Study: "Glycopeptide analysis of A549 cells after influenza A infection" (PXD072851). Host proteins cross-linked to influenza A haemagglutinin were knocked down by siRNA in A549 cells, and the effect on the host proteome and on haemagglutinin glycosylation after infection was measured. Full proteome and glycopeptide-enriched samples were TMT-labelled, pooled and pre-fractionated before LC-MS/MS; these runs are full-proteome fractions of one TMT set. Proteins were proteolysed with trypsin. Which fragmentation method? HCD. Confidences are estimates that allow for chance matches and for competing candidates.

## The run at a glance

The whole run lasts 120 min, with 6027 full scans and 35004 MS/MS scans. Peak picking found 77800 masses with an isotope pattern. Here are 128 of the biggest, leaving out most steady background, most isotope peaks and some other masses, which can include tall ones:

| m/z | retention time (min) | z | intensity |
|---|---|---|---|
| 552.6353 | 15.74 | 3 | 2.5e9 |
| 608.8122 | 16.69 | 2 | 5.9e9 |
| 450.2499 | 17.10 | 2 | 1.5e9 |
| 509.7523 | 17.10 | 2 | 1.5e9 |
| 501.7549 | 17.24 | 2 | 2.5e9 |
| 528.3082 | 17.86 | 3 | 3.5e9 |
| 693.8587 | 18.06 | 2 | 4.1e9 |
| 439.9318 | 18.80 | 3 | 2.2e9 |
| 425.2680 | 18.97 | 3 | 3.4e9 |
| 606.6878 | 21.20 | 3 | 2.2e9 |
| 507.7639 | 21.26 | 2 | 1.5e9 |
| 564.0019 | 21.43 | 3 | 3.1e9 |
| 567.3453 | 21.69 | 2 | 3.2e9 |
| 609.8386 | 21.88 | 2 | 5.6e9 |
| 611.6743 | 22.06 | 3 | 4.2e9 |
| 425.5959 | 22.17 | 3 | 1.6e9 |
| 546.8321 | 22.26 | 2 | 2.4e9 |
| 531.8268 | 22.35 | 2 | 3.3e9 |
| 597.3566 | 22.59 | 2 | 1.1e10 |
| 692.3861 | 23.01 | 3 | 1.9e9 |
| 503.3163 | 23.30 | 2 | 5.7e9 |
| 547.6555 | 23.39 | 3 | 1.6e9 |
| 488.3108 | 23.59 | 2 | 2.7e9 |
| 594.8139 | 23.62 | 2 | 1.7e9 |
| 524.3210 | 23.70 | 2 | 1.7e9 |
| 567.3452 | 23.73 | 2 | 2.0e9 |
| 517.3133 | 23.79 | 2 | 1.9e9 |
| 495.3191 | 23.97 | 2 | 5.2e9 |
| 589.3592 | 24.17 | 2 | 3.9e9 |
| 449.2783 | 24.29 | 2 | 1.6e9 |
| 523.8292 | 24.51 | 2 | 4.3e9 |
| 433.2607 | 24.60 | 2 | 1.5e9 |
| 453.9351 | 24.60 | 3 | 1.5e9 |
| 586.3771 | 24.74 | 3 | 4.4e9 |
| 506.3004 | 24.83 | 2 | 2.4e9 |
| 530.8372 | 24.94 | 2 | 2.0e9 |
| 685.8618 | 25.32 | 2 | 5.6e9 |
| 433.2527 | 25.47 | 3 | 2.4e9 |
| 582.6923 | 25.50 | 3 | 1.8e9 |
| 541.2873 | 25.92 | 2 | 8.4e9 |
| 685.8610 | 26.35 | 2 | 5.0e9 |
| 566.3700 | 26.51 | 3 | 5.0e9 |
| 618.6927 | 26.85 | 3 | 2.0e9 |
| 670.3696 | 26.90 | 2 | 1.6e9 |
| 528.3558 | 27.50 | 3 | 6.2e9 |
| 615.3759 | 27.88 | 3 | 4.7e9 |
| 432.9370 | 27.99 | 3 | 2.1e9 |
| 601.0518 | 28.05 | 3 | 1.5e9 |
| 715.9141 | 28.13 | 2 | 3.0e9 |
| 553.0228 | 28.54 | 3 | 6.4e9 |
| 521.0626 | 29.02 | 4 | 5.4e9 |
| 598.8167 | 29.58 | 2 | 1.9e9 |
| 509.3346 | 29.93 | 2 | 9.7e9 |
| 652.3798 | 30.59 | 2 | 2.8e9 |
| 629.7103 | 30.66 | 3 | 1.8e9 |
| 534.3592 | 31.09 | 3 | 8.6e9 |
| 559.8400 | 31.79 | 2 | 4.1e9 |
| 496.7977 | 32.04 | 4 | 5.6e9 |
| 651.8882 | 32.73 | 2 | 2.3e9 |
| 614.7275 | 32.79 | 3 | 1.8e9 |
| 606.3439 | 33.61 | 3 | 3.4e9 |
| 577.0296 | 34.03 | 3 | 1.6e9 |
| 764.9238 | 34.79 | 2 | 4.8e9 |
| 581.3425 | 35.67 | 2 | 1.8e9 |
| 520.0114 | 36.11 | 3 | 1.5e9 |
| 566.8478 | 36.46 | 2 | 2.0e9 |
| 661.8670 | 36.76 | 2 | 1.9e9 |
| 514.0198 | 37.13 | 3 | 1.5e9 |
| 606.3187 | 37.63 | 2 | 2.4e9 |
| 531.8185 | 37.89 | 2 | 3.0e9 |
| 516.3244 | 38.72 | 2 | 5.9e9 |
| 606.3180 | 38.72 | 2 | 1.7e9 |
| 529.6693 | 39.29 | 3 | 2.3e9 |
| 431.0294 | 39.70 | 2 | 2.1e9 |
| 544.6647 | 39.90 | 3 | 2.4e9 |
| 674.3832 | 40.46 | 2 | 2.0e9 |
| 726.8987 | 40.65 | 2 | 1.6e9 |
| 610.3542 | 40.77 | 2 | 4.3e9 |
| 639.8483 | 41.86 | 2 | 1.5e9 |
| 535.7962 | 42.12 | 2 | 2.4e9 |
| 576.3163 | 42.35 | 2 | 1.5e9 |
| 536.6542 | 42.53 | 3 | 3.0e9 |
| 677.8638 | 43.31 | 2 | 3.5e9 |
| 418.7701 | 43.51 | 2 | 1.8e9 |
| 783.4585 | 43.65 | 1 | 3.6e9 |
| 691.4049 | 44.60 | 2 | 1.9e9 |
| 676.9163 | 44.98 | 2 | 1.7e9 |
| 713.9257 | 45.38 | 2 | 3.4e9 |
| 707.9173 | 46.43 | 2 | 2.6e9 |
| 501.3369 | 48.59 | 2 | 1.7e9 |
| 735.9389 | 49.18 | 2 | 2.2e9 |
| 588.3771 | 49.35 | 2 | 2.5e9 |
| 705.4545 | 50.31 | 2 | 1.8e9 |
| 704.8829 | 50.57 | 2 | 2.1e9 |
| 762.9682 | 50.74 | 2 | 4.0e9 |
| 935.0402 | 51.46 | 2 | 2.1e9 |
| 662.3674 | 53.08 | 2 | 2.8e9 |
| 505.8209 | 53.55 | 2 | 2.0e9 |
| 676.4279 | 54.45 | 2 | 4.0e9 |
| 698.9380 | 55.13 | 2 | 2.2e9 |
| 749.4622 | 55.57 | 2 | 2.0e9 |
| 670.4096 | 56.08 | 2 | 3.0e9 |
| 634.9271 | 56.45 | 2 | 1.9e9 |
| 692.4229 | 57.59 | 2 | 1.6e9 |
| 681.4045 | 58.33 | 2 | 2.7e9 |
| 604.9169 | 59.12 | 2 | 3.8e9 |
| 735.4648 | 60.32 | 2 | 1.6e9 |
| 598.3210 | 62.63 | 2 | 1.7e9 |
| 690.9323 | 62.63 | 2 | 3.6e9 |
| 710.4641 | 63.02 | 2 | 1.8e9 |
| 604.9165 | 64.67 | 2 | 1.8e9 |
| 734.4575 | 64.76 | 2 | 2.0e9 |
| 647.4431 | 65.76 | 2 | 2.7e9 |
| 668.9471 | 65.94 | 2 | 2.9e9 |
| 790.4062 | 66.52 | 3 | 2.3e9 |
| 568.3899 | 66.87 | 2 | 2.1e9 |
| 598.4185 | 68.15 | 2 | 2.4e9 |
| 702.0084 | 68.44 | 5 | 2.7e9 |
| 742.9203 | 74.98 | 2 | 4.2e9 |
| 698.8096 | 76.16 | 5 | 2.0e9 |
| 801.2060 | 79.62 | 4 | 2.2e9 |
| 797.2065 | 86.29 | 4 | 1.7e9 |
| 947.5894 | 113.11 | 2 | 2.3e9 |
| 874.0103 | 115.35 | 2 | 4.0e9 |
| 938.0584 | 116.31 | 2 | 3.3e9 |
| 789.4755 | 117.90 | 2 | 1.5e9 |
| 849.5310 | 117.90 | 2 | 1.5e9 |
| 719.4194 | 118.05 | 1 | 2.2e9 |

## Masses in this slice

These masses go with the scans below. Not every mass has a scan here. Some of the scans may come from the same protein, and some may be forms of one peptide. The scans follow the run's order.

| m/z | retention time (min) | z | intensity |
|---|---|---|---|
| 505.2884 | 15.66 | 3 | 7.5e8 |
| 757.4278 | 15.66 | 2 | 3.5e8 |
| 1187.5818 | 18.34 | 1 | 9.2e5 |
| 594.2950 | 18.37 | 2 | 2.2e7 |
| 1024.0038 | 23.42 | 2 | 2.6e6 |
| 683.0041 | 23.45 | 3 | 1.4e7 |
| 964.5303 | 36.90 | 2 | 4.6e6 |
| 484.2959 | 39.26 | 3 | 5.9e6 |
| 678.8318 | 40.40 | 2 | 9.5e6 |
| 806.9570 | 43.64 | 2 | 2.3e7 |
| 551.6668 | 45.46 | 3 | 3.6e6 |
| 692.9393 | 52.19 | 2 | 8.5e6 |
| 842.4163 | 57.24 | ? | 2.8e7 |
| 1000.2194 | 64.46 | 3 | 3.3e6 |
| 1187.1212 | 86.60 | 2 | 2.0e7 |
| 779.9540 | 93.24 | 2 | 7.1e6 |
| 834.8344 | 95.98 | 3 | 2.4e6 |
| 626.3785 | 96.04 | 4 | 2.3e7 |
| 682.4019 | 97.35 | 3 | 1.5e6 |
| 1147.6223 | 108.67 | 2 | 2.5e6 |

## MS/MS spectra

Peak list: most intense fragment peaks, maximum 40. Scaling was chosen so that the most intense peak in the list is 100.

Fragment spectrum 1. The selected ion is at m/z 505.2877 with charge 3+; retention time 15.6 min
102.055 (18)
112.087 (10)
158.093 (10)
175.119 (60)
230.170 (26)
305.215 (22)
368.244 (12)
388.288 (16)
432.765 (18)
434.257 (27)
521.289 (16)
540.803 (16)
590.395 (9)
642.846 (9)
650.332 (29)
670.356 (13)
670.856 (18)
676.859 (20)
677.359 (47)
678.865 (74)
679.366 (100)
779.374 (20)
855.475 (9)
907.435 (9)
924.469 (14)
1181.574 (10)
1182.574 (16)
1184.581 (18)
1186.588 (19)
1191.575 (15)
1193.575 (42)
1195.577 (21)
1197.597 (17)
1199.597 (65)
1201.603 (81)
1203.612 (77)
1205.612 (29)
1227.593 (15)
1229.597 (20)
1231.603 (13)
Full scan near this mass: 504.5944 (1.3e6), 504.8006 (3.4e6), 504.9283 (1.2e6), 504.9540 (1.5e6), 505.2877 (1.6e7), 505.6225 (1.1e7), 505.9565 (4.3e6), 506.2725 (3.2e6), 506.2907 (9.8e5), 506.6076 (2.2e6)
Proposed sequence: [+304.2071]-ESEEQK[+304.2071]R
Estimated confidence: 99%
From: Glutamate dehydrogenase 1, mitochondrial (GLUD1, P00367) (or a close relative)
Annotated peaks: E immonium = 102.06, R-17 immonium = 112.09, y1-17 = 158.09, y1 = 175.12, intact tag = 305.22, y3(2+) = 368.24, y4(2+) = 432.77, b1 = 434.26, b2 = 521.29, y6(2+) = 540.80, y2-17 = 590.40, b3 = 650.33, b4 = 779.37, b5 = 907.44

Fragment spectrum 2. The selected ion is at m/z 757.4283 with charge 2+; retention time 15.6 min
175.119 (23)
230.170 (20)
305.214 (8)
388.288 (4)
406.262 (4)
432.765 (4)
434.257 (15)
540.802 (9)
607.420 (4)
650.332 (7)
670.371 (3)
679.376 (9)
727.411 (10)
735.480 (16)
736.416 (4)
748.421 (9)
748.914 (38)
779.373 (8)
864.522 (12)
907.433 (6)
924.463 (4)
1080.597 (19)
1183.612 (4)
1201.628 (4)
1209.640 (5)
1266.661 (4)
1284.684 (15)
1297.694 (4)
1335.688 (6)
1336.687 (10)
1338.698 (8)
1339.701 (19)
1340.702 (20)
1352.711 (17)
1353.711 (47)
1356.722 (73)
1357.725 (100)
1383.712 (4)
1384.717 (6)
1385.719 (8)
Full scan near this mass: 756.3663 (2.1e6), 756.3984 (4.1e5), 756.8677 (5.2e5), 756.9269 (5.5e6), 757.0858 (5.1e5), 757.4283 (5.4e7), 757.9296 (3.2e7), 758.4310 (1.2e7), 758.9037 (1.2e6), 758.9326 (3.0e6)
Same neutral mass as scan 1, in a different charge state and at about the same time. Recurring here: that scan's b1, b3, b4, b5, y1, y4(2+) and y6(2+).
Proposed sequence: [+304.2071]-ESEEQK[+304.2071]R
Estimated confidence: 99%
From: Glutamate dehydrogenase 1, mitochondrial (GLUD1, P00367) (or a close relative)
Annotated peaks: y1 = 175.12, intact tag = 305.21, a1 = 406.26, y4(2+) = 432.77, b1 = 434.26, y6(2+) = 540.80, y2 = 607.42, b3 = 650.33, b6(2+) = 670.37, y3 = 735.48, p-18(2+) = 748.42, p-17(2+) = 748.91, b4 = 779.37, y4 = 864.52, b5 = 907.43, y6 = 1080.60

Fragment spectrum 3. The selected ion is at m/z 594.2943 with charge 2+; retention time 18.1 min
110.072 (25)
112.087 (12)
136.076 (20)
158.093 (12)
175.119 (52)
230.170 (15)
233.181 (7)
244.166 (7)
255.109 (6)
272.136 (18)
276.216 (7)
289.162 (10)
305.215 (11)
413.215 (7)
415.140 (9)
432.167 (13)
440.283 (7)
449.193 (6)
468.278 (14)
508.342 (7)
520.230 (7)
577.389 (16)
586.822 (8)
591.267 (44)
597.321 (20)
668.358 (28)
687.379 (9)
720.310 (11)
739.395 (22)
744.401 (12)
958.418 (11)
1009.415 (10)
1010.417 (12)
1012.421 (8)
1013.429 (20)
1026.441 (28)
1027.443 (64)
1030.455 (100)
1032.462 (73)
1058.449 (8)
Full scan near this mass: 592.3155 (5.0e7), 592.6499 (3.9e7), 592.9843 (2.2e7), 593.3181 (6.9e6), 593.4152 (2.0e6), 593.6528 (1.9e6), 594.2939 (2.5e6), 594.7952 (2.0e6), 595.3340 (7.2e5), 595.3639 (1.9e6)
Proposed sequence: [+304.2071]-YEAAC[+57.0215]NR
Estimated confidence: 99%
From: Integrin-linked kinase-associated serine/threonine phosphatase 2C (ILKAP, Q9H0C8)
Annotated peaks: R-17 immonium = 112.09, Y immonium = 136.08, y1-17 = 158.09, y1 = 175.12, y2-17 = 272.14, y2 = 289.16, intact tag = 305.22, y3-17 = 432.17, a1 = 440.28, y3 = 449.19, b1 = 468.28, y4 = 520.23, y5 = 591.27, b2 = 597.32, b3 = 668.36, y6 = 720.31, b4 = 739.40

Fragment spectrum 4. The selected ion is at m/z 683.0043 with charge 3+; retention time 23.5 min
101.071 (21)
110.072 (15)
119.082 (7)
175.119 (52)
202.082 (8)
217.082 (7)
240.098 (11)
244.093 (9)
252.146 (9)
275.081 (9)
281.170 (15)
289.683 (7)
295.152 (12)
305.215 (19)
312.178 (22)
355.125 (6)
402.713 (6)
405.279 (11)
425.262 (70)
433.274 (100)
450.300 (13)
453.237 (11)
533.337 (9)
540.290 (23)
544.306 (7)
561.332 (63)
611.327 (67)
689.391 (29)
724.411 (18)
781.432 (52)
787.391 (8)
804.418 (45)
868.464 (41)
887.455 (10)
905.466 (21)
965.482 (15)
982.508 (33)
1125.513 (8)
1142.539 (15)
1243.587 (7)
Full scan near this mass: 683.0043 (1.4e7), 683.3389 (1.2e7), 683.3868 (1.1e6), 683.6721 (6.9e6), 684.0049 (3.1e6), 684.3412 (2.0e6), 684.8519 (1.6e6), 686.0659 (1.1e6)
Proposed sequence: [+304.2071]-QQQDTC[+57.0215]NSGIADIHR
Estimated confidence: 99%
From: Protein TASOR (TASOR, Q9UK61)
Annotated peaks: Q immonium = 101.07, H immonium = 110.07, y1 = 175.12, int(NS) = 202.08, int(DT) = 217.08, int(QD) = 244.09, int(C[+57.0215]N) = 275.08, y2-17 = 295.15, intact tag = 305.22, y2 = 312.18, a1 = 405.28, y3 = 425.26, b1 = 433.27, a2 = 533.34, y4 = 540.29, b2-17 = 544.31, b2 = 561.33, y5 = 611.33, b3 = 689.39, y6 = 724.41, y7 = 781.43, b4-17 = 787.39, b4 = 804.42, y8 = 868.46, b5-18 = 887.46, b5 = 905.47, y9-17 = 965.48, y9 = 982.51, y10-17 = 1125.51, y10 = 1142.54, y11 = 1243.59

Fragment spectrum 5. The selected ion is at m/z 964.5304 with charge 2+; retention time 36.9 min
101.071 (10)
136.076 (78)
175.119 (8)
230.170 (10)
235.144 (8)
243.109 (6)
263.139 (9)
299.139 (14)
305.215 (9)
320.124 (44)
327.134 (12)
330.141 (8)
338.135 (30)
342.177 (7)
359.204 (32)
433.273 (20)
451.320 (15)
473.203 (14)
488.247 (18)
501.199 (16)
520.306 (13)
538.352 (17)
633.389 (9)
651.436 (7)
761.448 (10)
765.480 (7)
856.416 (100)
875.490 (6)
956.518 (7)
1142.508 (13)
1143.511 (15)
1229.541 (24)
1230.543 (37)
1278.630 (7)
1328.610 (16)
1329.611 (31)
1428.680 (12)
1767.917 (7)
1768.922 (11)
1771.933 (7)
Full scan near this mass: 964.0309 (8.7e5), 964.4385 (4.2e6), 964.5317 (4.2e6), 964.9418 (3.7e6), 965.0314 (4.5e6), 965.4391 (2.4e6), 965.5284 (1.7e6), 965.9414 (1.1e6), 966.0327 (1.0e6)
Proposed sequence: [+304.2071]-QSLQNC[+57.0215]QNLSK[+304.2071]
Estimated confidence: 99%
From: Girdin (CCDC88A, Q3V6T2)
Annotated peaks: Q immonium = 101.07, intact tag = 305.22, b1 = 433.27, y1 = 451.32, b2 = 520.31, y2 = 538.35, b3 = 633.39, y3 = 651.44, b4 = 761.45, y4 = 765.48, b5 = 875.49

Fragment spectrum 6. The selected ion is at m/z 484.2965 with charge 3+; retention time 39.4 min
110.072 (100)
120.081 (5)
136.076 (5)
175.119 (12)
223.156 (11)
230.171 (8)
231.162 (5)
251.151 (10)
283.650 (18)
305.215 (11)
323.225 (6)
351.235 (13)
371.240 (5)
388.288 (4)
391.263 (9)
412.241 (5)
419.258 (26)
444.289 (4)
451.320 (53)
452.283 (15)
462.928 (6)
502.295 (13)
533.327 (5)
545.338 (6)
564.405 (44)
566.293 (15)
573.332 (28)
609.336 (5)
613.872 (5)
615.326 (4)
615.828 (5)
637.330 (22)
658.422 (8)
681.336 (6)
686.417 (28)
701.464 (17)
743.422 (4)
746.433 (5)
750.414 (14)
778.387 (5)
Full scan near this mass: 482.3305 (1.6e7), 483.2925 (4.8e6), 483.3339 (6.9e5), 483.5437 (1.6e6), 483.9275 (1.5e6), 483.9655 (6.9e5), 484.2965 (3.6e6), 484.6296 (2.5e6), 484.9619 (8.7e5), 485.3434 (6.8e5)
Proposed sequence: [+304.2071]-NM[+15.9949]ALHLK[+304.2071]
Estimated confidence: 99%
From: Girdin (CCDC88A, Q3V6T2)
Annotated peaks: H immonium = 110.07, int(LH-28) = 223.16, int(LH) = 251.15, intact tag = 305.22, y3(2+) = 351.24, a1 = 391.26, b1 = 419.26, y1 = 451.32, b2-64 = 502.30, y2 = 564.41, b2 = 566.29, b3-64 = 573.33, a3 = 609.34, b3 = 637.33, b4-64 = 686.42, y3 = 701.46, b4 = 750.41

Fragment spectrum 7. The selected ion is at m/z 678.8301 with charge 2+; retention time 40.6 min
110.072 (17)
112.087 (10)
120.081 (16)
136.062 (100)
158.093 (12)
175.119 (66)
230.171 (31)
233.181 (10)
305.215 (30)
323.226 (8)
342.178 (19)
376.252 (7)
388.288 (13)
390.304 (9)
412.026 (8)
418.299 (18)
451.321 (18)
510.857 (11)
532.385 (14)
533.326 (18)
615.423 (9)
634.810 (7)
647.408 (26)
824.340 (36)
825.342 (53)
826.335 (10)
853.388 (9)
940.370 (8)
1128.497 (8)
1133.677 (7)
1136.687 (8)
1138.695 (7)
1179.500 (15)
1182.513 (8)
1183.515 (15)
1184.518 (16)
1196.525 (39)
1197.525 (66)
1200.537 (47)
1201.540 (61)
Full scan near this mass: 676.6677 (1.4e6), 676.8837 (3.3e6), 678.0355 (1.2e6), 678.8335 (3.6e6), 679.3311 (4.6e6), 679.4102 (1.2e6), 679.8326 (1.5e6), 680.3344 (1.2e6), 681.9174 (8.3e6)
Proposed sequence: [+304.2071]-LDC[+57.0215]C[+57.0215]LSER
Estimated confidence: 98%
From: WD repeat domain-containing protein 83 (WDR83, Q9BRX9)
Annotated peaks: R-17 immonium = 112.09, y1-17 = 158.09, y1 = 175.12, intact tag = 305.22, a1 = 390.30, b1 = 418.30, b2 = 533.33, y6 = 824.34, b4 = 853.39

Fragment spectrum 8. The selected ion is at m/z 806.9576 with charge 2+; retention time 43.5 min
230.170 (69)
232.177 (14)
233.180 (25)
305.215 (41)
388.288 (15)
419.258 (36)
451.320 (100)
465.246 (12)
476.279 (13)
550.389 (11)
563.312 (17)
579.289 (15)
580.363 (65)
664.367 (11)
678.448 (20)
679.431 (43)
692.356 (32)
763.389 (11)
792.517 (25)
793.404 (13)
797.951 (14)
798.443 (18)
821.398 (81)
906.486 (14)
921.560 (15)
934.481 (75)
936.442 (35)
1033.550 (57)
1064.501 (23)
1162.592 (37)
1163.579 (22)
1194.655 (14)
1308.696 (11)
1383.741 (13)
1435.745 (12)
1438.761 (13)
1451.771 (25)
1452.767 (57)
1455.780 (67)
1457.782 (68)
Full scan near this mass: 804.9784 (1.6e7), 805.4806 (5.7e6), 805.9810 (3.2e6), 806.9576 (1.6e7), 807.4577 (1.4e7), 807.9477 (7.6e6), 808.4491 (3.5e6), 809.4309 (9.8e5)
Proposed sequence: [+304.2071]-NGSEELVEK[+304.2071]
Estimated confidence: 99%
From: Integrin-linked kinase-associated serine/threonine phosphatase 2C (ILKAP, Q9H0C8)
Annotated peaks: intact tag = 305.22, b1 = 419.26, y1 = 451.32, b2 = 476.28, b3 = 563.31, y2 = 580.36, y3 = 679.43, b4 = 692.36, y4 = 792.52, a5 = 793.40, p-18(2+) = 797.95, p-17(2+) = 798.44, b5 = 821.40, a6 = 906.49, y5 = 921.56, b6 = 934.48, b7 = 1033.55, b8 = 1162.59, y8 = 1194.66

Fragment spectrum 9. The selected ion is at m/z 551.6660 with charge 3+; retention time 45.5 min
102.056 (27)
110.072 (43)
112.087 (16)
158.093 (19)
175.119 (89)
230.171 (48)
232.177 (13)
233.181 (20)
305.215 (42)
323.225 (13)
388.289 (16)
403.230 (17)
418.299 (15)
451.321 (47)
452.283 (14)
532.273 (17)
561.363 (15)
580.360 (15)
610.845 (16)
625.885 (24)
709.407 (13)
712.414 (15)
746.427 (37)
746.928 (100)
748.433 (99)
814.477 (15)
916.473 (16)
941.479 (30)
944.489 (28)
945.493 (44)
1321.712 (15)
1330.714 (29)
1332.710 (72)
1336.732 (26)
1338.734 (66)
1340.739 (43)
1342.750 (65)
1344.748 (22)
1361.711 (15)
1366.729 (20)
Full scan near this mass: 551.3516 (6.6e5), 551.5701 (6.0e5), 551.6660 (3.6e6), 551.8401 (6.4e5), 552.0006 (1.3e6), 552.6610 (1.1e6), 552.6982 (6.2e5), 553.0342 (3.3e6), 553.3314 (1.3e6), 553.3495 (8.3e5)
Proposed sequence: [+304.2071]-LRQELEEK[+304.2071]
Estimated confidence: 60%
Close rivals: [+304.2071]-LGLREAEEK[+304.2071] 15%; [+304.2071]-K[+304.2071]AALEEVER 10%; other 15%
The evidence is split between these peptides.
From: Girdin (CCDC88A, Q3V6T2) (or a close relative), if the peptide is right
Annotated peaks, taking the likeliest candidate: E immonium = 102.06, R-17 immonium = 112.09, intact tag = 305.22, y4-17(2+) = 403.23, b1 = 418.30, y1 = 451.32, y2 = 580.36, y3 = 709.41, b4-17 = 814.48

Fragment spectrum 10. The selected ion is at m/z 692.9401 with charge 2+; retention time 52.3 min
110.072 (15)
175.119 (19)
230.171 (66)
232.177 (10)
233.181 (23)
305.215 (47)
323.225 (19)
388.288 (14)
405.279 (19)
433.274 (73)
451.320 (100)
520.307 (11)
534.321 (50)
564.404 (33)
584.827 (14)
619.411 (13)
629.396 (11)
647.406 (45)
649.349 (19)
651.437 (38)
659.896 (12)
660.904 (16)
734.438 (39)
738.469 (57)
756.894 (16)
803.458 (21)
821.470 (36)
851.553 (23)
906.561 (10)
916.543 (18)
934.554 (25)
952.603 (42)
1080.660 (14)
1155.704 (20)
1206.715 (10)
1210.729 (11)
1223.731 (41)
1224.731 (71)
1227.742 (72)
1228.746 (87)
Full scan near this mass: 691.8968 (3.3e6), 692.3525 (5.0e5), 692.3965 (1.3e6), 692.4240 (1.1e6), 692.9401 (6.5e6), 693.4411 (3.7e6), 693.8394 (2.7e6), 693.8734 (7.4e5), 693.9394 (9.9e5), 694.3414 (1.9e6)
Proposed sequence: [+304.2071]-QTLSSLK[+304.2071]
Estimated confidence: 99%
From: N-acylneuraminate cytidylyltransferase (CMAS, Q8NFW8)
Annotated peaks: intact tag = 305.22, a1 = 405.28, b1 = 433.27, y1 = 451.32, b2 = 534.32, y2 = 564.40, a3 = 619.41, b3-18 = 629.40, b3 = 647.41, y3 = 651.44, b4 = 734.44, y4 = 738.47, b5-18 = 803.46, b5 = 821.47, y5 = 851.55, a6 = 906.56, b6-18 = 916.54, b6 = 934.55, y6 = 952.60

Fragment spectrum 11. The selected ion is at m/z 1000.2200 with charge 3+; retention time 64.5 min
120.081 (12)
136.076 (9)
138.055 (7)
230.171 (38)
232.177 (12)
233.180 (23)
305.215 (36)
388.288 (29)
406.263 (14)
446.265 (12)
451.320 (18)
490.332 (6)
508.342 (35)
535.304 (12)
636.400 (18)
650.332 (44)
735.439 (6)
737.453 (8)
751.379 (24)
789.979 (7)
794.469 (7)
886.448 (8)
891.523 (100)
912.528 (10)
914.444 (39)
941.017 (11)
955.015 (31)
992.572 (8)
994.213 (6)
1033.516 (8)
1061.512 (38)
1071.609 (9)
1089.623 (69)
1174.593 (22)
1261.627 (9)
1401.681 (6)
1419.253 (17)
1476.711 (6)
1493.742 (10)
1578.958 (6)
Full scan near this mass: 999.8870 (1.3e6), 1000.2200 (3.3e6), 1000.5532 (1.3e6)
Proposed sequence: [+304.2071]-TEDTYFISSAGK[+304.2071]PTPGTQGK[+304.2071] via the M+1 peak
Estimated confidence: 99%
From: Girdin (CCDC88A, Q3V6T2)
Annotated peaks: F immonium = 120.08, Y immonium = 136.08, intact tag = 305.22, b1 = 406.26, y6(2+) = 446.27, y1 = 451.32, y2-18 = 490.33, y2 = 508.34, b2 = 535.30, y3 = 636.40, b3 = 650.33, y4 = 737.45, b4 = 751.38, y10(2+) = 789.98, y5 = 794.47, a5 = 886.45, y6 = 891.52, y13(2+) = 912.53, b5 = 914.44, b12(2+) = 955.02, y7 = 992.57, p-17(3+) = 994.21, a6 = 1033.52, b6 = 1061.51, y8-18 = 1071.61, y8 = 1089.62, b7 = 1174.59, b8 = 1261.63, b10-18 = 1401.68, b11 = 1476.71, y10 = 1578.96

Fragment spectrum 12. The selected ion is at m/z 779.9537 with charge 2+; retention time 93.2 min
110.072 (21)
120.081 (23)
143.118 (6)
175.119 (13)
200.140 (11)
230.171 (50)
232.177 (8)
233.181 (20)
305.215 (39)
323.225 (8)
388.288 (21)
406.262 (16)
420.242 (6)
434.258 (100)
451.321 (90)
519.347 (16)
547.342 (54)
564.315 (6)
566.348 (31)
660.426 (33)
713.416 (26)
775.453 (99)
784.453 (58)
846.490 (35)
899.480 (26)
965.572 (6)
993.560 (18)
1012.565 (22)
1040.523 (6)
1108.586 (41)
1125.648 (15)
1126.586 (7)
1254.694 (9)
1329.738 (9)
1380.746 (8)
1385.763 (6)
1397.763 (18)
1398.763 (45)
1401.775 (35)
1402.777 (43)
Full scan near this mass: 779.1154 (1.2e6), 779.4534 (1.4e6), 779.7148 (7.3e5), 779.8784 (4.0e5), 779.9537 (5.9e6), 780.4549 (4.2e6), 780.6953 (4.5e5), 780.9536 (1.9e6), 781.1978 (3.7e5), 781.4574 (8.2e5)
Proposed sequence: [+304.2071]-EILDAFDK[+304.2071]
Estimated confidence: 99%
From: Prosaposin (PSAP, P07602)
Annotated peaks: F immonium = 120.08, intact tag = 305.22, a1 = 406.26, b1 = 434.26, y1 = 451.32, a2 = 519.35, b2 = 547.34, y2 = 566.35, b3 = 660.43, y3 = 713.42, b4 = 775.45, y4 = 784.45, b5 = 846.49, y5 = 899.48, b6 = 993.56, y6 = 1012.57, b7 = 1108.59, y7 = 1125.65

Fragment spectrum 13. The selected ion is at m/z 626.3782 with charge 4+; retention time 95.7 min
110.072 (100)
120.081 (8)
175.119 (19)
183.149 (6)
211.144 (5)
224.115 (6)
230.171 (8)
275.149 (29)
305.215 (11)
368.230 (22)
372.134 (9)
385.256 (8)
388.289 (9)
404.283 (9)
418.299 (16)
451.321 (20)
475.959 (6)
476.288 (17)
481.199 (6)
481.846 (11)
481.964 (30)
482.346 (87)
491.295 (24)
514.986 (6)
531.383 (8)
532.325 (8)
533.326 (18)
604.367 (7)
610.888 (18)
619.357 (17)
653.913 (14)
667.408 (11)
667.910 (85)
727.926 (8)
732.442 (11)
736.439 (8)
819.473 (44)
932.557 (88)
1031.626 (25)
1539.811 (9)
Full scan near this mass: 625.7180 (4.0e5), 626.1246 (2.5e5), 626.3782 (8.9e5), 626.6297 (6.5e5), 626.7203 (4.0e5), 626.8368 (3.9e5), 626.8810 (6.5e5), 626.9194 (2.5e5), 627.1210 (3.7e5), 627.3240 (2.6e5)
Proposed sequence: [+304.2071]-IIK[+304.2071]PC[+57.0215]NHVLSLSFPIR
Estimated confidence: 99%
From: Glutamate dehydrogenase 1, mitochondrial (GLUD1, P00367) (or a close relative)
Annotated peaks: H immonium = 110.07, F immonium = 120.08, y1 = 175.12, int(PI-28) = 183.15, int(PI) = 211.14, intact tag = 305.22, y3-17 = 368.23, int(PC[+57.0215]N) = 372.13, y3 = 385.26, b1 = 418.30, b3(2+) = 482.35, b7(3+) = 491.30, b2 = 531.38, y4 = 532.33, b5(2+) = 610.89, y5 = 619.36, b6(2+) = 667.91, b7-17(2+) = 727.93, y6 = 732.44, b7(2+) = 736.44, y7 = 819.47, y8 = 932.56, y9 = 1031.63, y13 = 1539.81

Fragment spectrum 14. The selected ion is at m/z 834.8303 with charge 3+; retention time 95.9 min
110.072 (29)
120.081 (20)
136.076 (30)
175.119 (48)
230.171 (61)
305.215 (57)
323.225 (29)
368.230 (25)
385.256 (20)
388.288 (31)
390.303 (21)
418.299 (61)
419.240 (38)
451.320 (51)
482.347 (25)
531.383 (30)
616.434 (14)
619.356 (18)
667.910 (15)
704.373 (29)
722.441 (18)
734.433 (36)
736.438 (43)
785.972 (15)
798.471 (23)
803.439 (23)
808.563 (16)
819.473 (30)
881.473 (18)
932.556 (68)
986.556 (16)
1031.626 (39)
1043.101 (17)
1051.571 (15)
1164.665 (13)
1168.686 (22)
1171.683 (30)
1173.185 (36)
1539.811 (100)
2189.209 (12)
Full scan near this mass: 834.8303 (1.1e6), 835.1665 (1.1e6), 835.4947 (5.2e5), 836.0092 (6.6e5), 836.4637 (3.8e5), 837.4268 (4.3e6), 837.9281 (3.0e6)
The same neutral mass as scan 13, in a different charge state and at about the same time. Recurring here: that scan's b7(2+), y1, y3, y5, y7, y8, y9 and y13.
Proposed sequence: [+304.2071]-IIK[+304.2071]PC[+57.0215]NHVLSLSFPIR
Estimated confidence: 90%
From: Glutamate dehydrogenase 1, mitochondrial (GLUD1, P00367) (or a close relative)
Annotated peaks: H immonium = 110.07, F immonium = 120.08, y1 = 175.12, intact tag = 305.22, y3-17 = 368.23, y3 = 385.26, a1 = 390.30, b1 = 418.30, b3(2+) = 482.35, b2 = 531.38, y5 = 619.36, b6(2+) = 667.91, b7(2+) = 736.44, b8(2+) = 785.97, y7 = 819.47, y8 = 932.56, y14(2+) = 986.56, y9 = 1031.63, y15(2+) = 1043.10, y10 = 1168.69, y13 = 1539.81

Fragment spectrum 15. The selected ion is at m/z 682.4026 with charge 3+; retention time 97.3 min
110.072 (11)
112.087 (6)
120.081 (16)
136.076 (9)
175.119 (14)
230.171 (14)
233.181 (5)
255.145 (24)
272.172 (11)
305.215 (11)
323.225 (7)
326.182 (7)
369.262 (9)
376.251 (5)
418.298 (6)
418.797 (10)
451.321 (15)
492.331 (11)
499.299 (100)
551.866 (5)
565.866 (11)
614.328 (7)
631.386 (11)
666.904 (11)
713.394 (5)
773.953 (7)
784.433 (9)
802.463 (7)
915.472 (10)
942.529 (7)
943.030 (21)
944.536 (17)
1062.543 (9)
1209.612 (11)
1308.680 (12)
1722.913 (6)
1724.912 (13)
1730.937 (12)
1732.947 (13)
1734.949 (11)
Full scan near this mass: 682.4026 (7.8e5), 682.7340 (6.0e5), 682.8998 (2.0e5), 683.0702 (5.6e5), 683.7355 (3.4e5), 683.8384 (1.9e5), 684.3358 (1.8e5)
Proposed sequence: [+304.2071]-K[+304.2071]VFFMAVDGVAPR
Estimated confidence: 99%
From: 5'-3' exoribonuclease 1 (XRN1, Q8IZH2)
Annotated peaks: R-17 immonium = 112.09, F immonium = 120.08, y1 = 175.12, y2-17 = 255.15, y2 = 272.17, intact tag = 305.22, y3-17 = 326.18, b1(2+) = 369.26, b2(2+) = 418.80, b3(2+) = 492.33, y5 = 499.30, b4(2+) = 565.87, y6 = 614.33, b5(2+) = 631.39, b6(2+) = 666.90, y7 = 713.39, b8(2+) = 773.95, y8 = 784.43, b9(2+) = 802.46, y9 = 915.47, y10 = 1062.54, y11 = 1209.61, y12 = 1308.68

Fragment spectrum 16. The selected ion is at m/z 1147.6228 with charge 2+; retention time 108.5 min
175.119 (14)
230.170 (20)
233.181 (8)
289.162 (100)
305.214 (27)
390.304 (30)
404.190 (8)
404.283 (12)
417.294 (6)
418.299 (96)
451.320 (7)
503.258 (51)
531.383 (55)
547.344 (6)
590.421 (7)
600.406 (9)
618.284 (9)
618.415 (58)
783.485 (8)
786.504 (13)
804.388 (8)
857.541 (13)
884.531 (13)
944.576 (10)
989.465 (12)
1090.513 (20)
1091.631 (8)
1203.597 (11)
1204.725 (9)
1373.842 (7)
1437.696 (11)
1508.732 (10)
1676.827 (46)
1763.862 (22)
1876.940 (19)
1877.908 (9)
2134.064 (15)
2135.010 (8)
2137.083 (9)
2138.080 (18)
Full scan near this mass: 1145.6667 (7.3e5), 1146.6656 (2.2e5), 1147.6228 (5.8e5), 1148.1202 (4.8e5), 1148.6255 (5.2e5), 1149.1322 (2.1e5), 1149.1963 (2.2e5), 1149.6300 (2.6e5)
Proposed sequence: [+304.2071]-LLSPAASFITGQSVDVDGGR
Estimated confidence: 99%
From: Peroxisomal trans-2-enoyl-CoA reductase (PECR, Q9BY49)
Annotated peaks: y1 = 175.12, y3 = 289.16, intact tag = 305.21, a1 = 390.30, y4 = 404.19, b1 = 418.30, y5 = 503.26, b2 = 531.38, a3 = 590.42, b3-18 = 600.41, y6 = 618.28, b3 = 618.42, b5 = 786.50, y8 = 804.39, b6 = 857.54, b7 = 944.58, y10 = 989.47, y11 = 1090.51, y12 = 1203.60, b9 = 1204.73, y14 = 1437.70, y15 = 1508.73, y17 = 1676.83, y18 = 1763.86, y19 = 1876.94

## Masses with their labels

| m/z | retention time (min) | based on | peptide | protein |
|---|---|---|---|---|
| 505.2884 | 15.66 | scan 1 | [+304.2071]-ESEEQK[+304.2071]R | GLUD1 (or a close relative) |
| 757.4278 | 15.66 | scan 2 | [+304.2071]-ESEEQK[+304.2071]R | GLUD1 (or a close relative) |
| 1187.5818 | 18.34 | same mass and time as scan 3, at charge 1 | [+304.2071]-YEAAC[+57.0215]NR | ILKAP |
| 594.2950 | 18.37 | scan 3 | [+304.2071]-YEAAC[+57.0215]NR | ILKAP |
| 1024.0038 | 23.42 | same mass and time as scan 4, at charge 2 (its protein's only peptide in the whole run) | [+304.2071]-QQQDTC[+57.0215]NSGIADIHR | TASOR (rests on one peptide) |
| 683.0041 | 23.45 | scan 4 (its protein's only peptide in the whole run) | [+304.2071]-QQQDTC[+57.0215]NSGIADIHR | TASOR (rests on one peptide) |
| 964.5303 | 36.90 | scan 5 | [+304.2071]-QSLQNC[+57.0215]QNLSK[+304.2071] | CCDC88A |
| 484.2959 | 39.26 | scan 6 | [+304.2071]-NM[+15.9949]ALHLK[+304.2071] | CCDC88A |
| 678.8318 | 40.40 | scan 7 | [+304.2071]-LDC[+57.0215]C[+57.0215]LSER | WDR83 |
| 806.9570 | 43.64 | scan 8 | [+304.2071]-NGSEELVEK[+304.2071] | ILKAP |
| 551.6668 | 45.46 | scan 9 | [+304.2071]-LRQELEEK[+304.2071] (uncertain) | CCDC88A (or a close relative), if the peptide is right |
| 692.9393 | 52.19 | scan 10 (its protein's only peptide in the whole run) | [+304.2071]-QTLSSLK[+304.2071] | CMAS (rests on one peptide) |
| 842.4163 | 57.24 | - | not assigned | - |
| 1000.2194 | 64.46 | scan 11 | [+304.2071]-TEDTYFISSAGK[+304.2071]PTPGTQGK[+304.2071] via the M+1 peak | CCDC88A |
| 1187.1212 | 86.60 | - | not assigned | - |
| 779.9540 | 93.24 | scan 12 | [+304.2071]-EILDAFDK[+304.2071] | PSAP |
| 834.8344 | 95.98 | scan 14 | [+304.2071]-IIK[+304.2071]PC[+57.0215]NHVLSLSFPIR | GLUD1 (or a close relative) |
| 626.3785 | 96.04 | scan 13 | [+304.2071]-IIK[+304.2071]PC[+57.0215]NHVLSLSFPIR | GLUD1 (or a close relative) |
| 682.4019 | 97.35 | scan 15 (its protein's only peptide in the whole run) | [+304.2071]-K[+304.2071]VFFMAVDGVAPR | XRN1 (rests on one peptide) |
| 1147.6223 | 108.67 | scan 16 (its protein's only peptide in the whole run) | [+304.2071]-LLSPAASFITGQSVDVDGGR | PECR (rests on one peptide) |

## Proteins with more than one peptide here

- Scans 1, 2, 13 and 14: 2 peptides of Glutamate dehydrogenase 1, mitochondrial (GLUD1, P00367). These scans cover residues 93-99 and 108-123 of its 558 residues. Each could also come from a close relative.
- Scans 3 and 8: 2 peptides of Integrin-linked kinase-associated serine/threonine phosphatase 2C (ILKAP, Q9H0C8). These scans cover residues 87-95 and 363-369 of its 392 residues.
- Scans 5, 6 and 11: 3 peptides of Girdin (CCDC88A, Q3V6T2). These scans cover residues 192-198, 519-529 and 1761-1780 of its 1871 residues. Scan 9 may belong here too.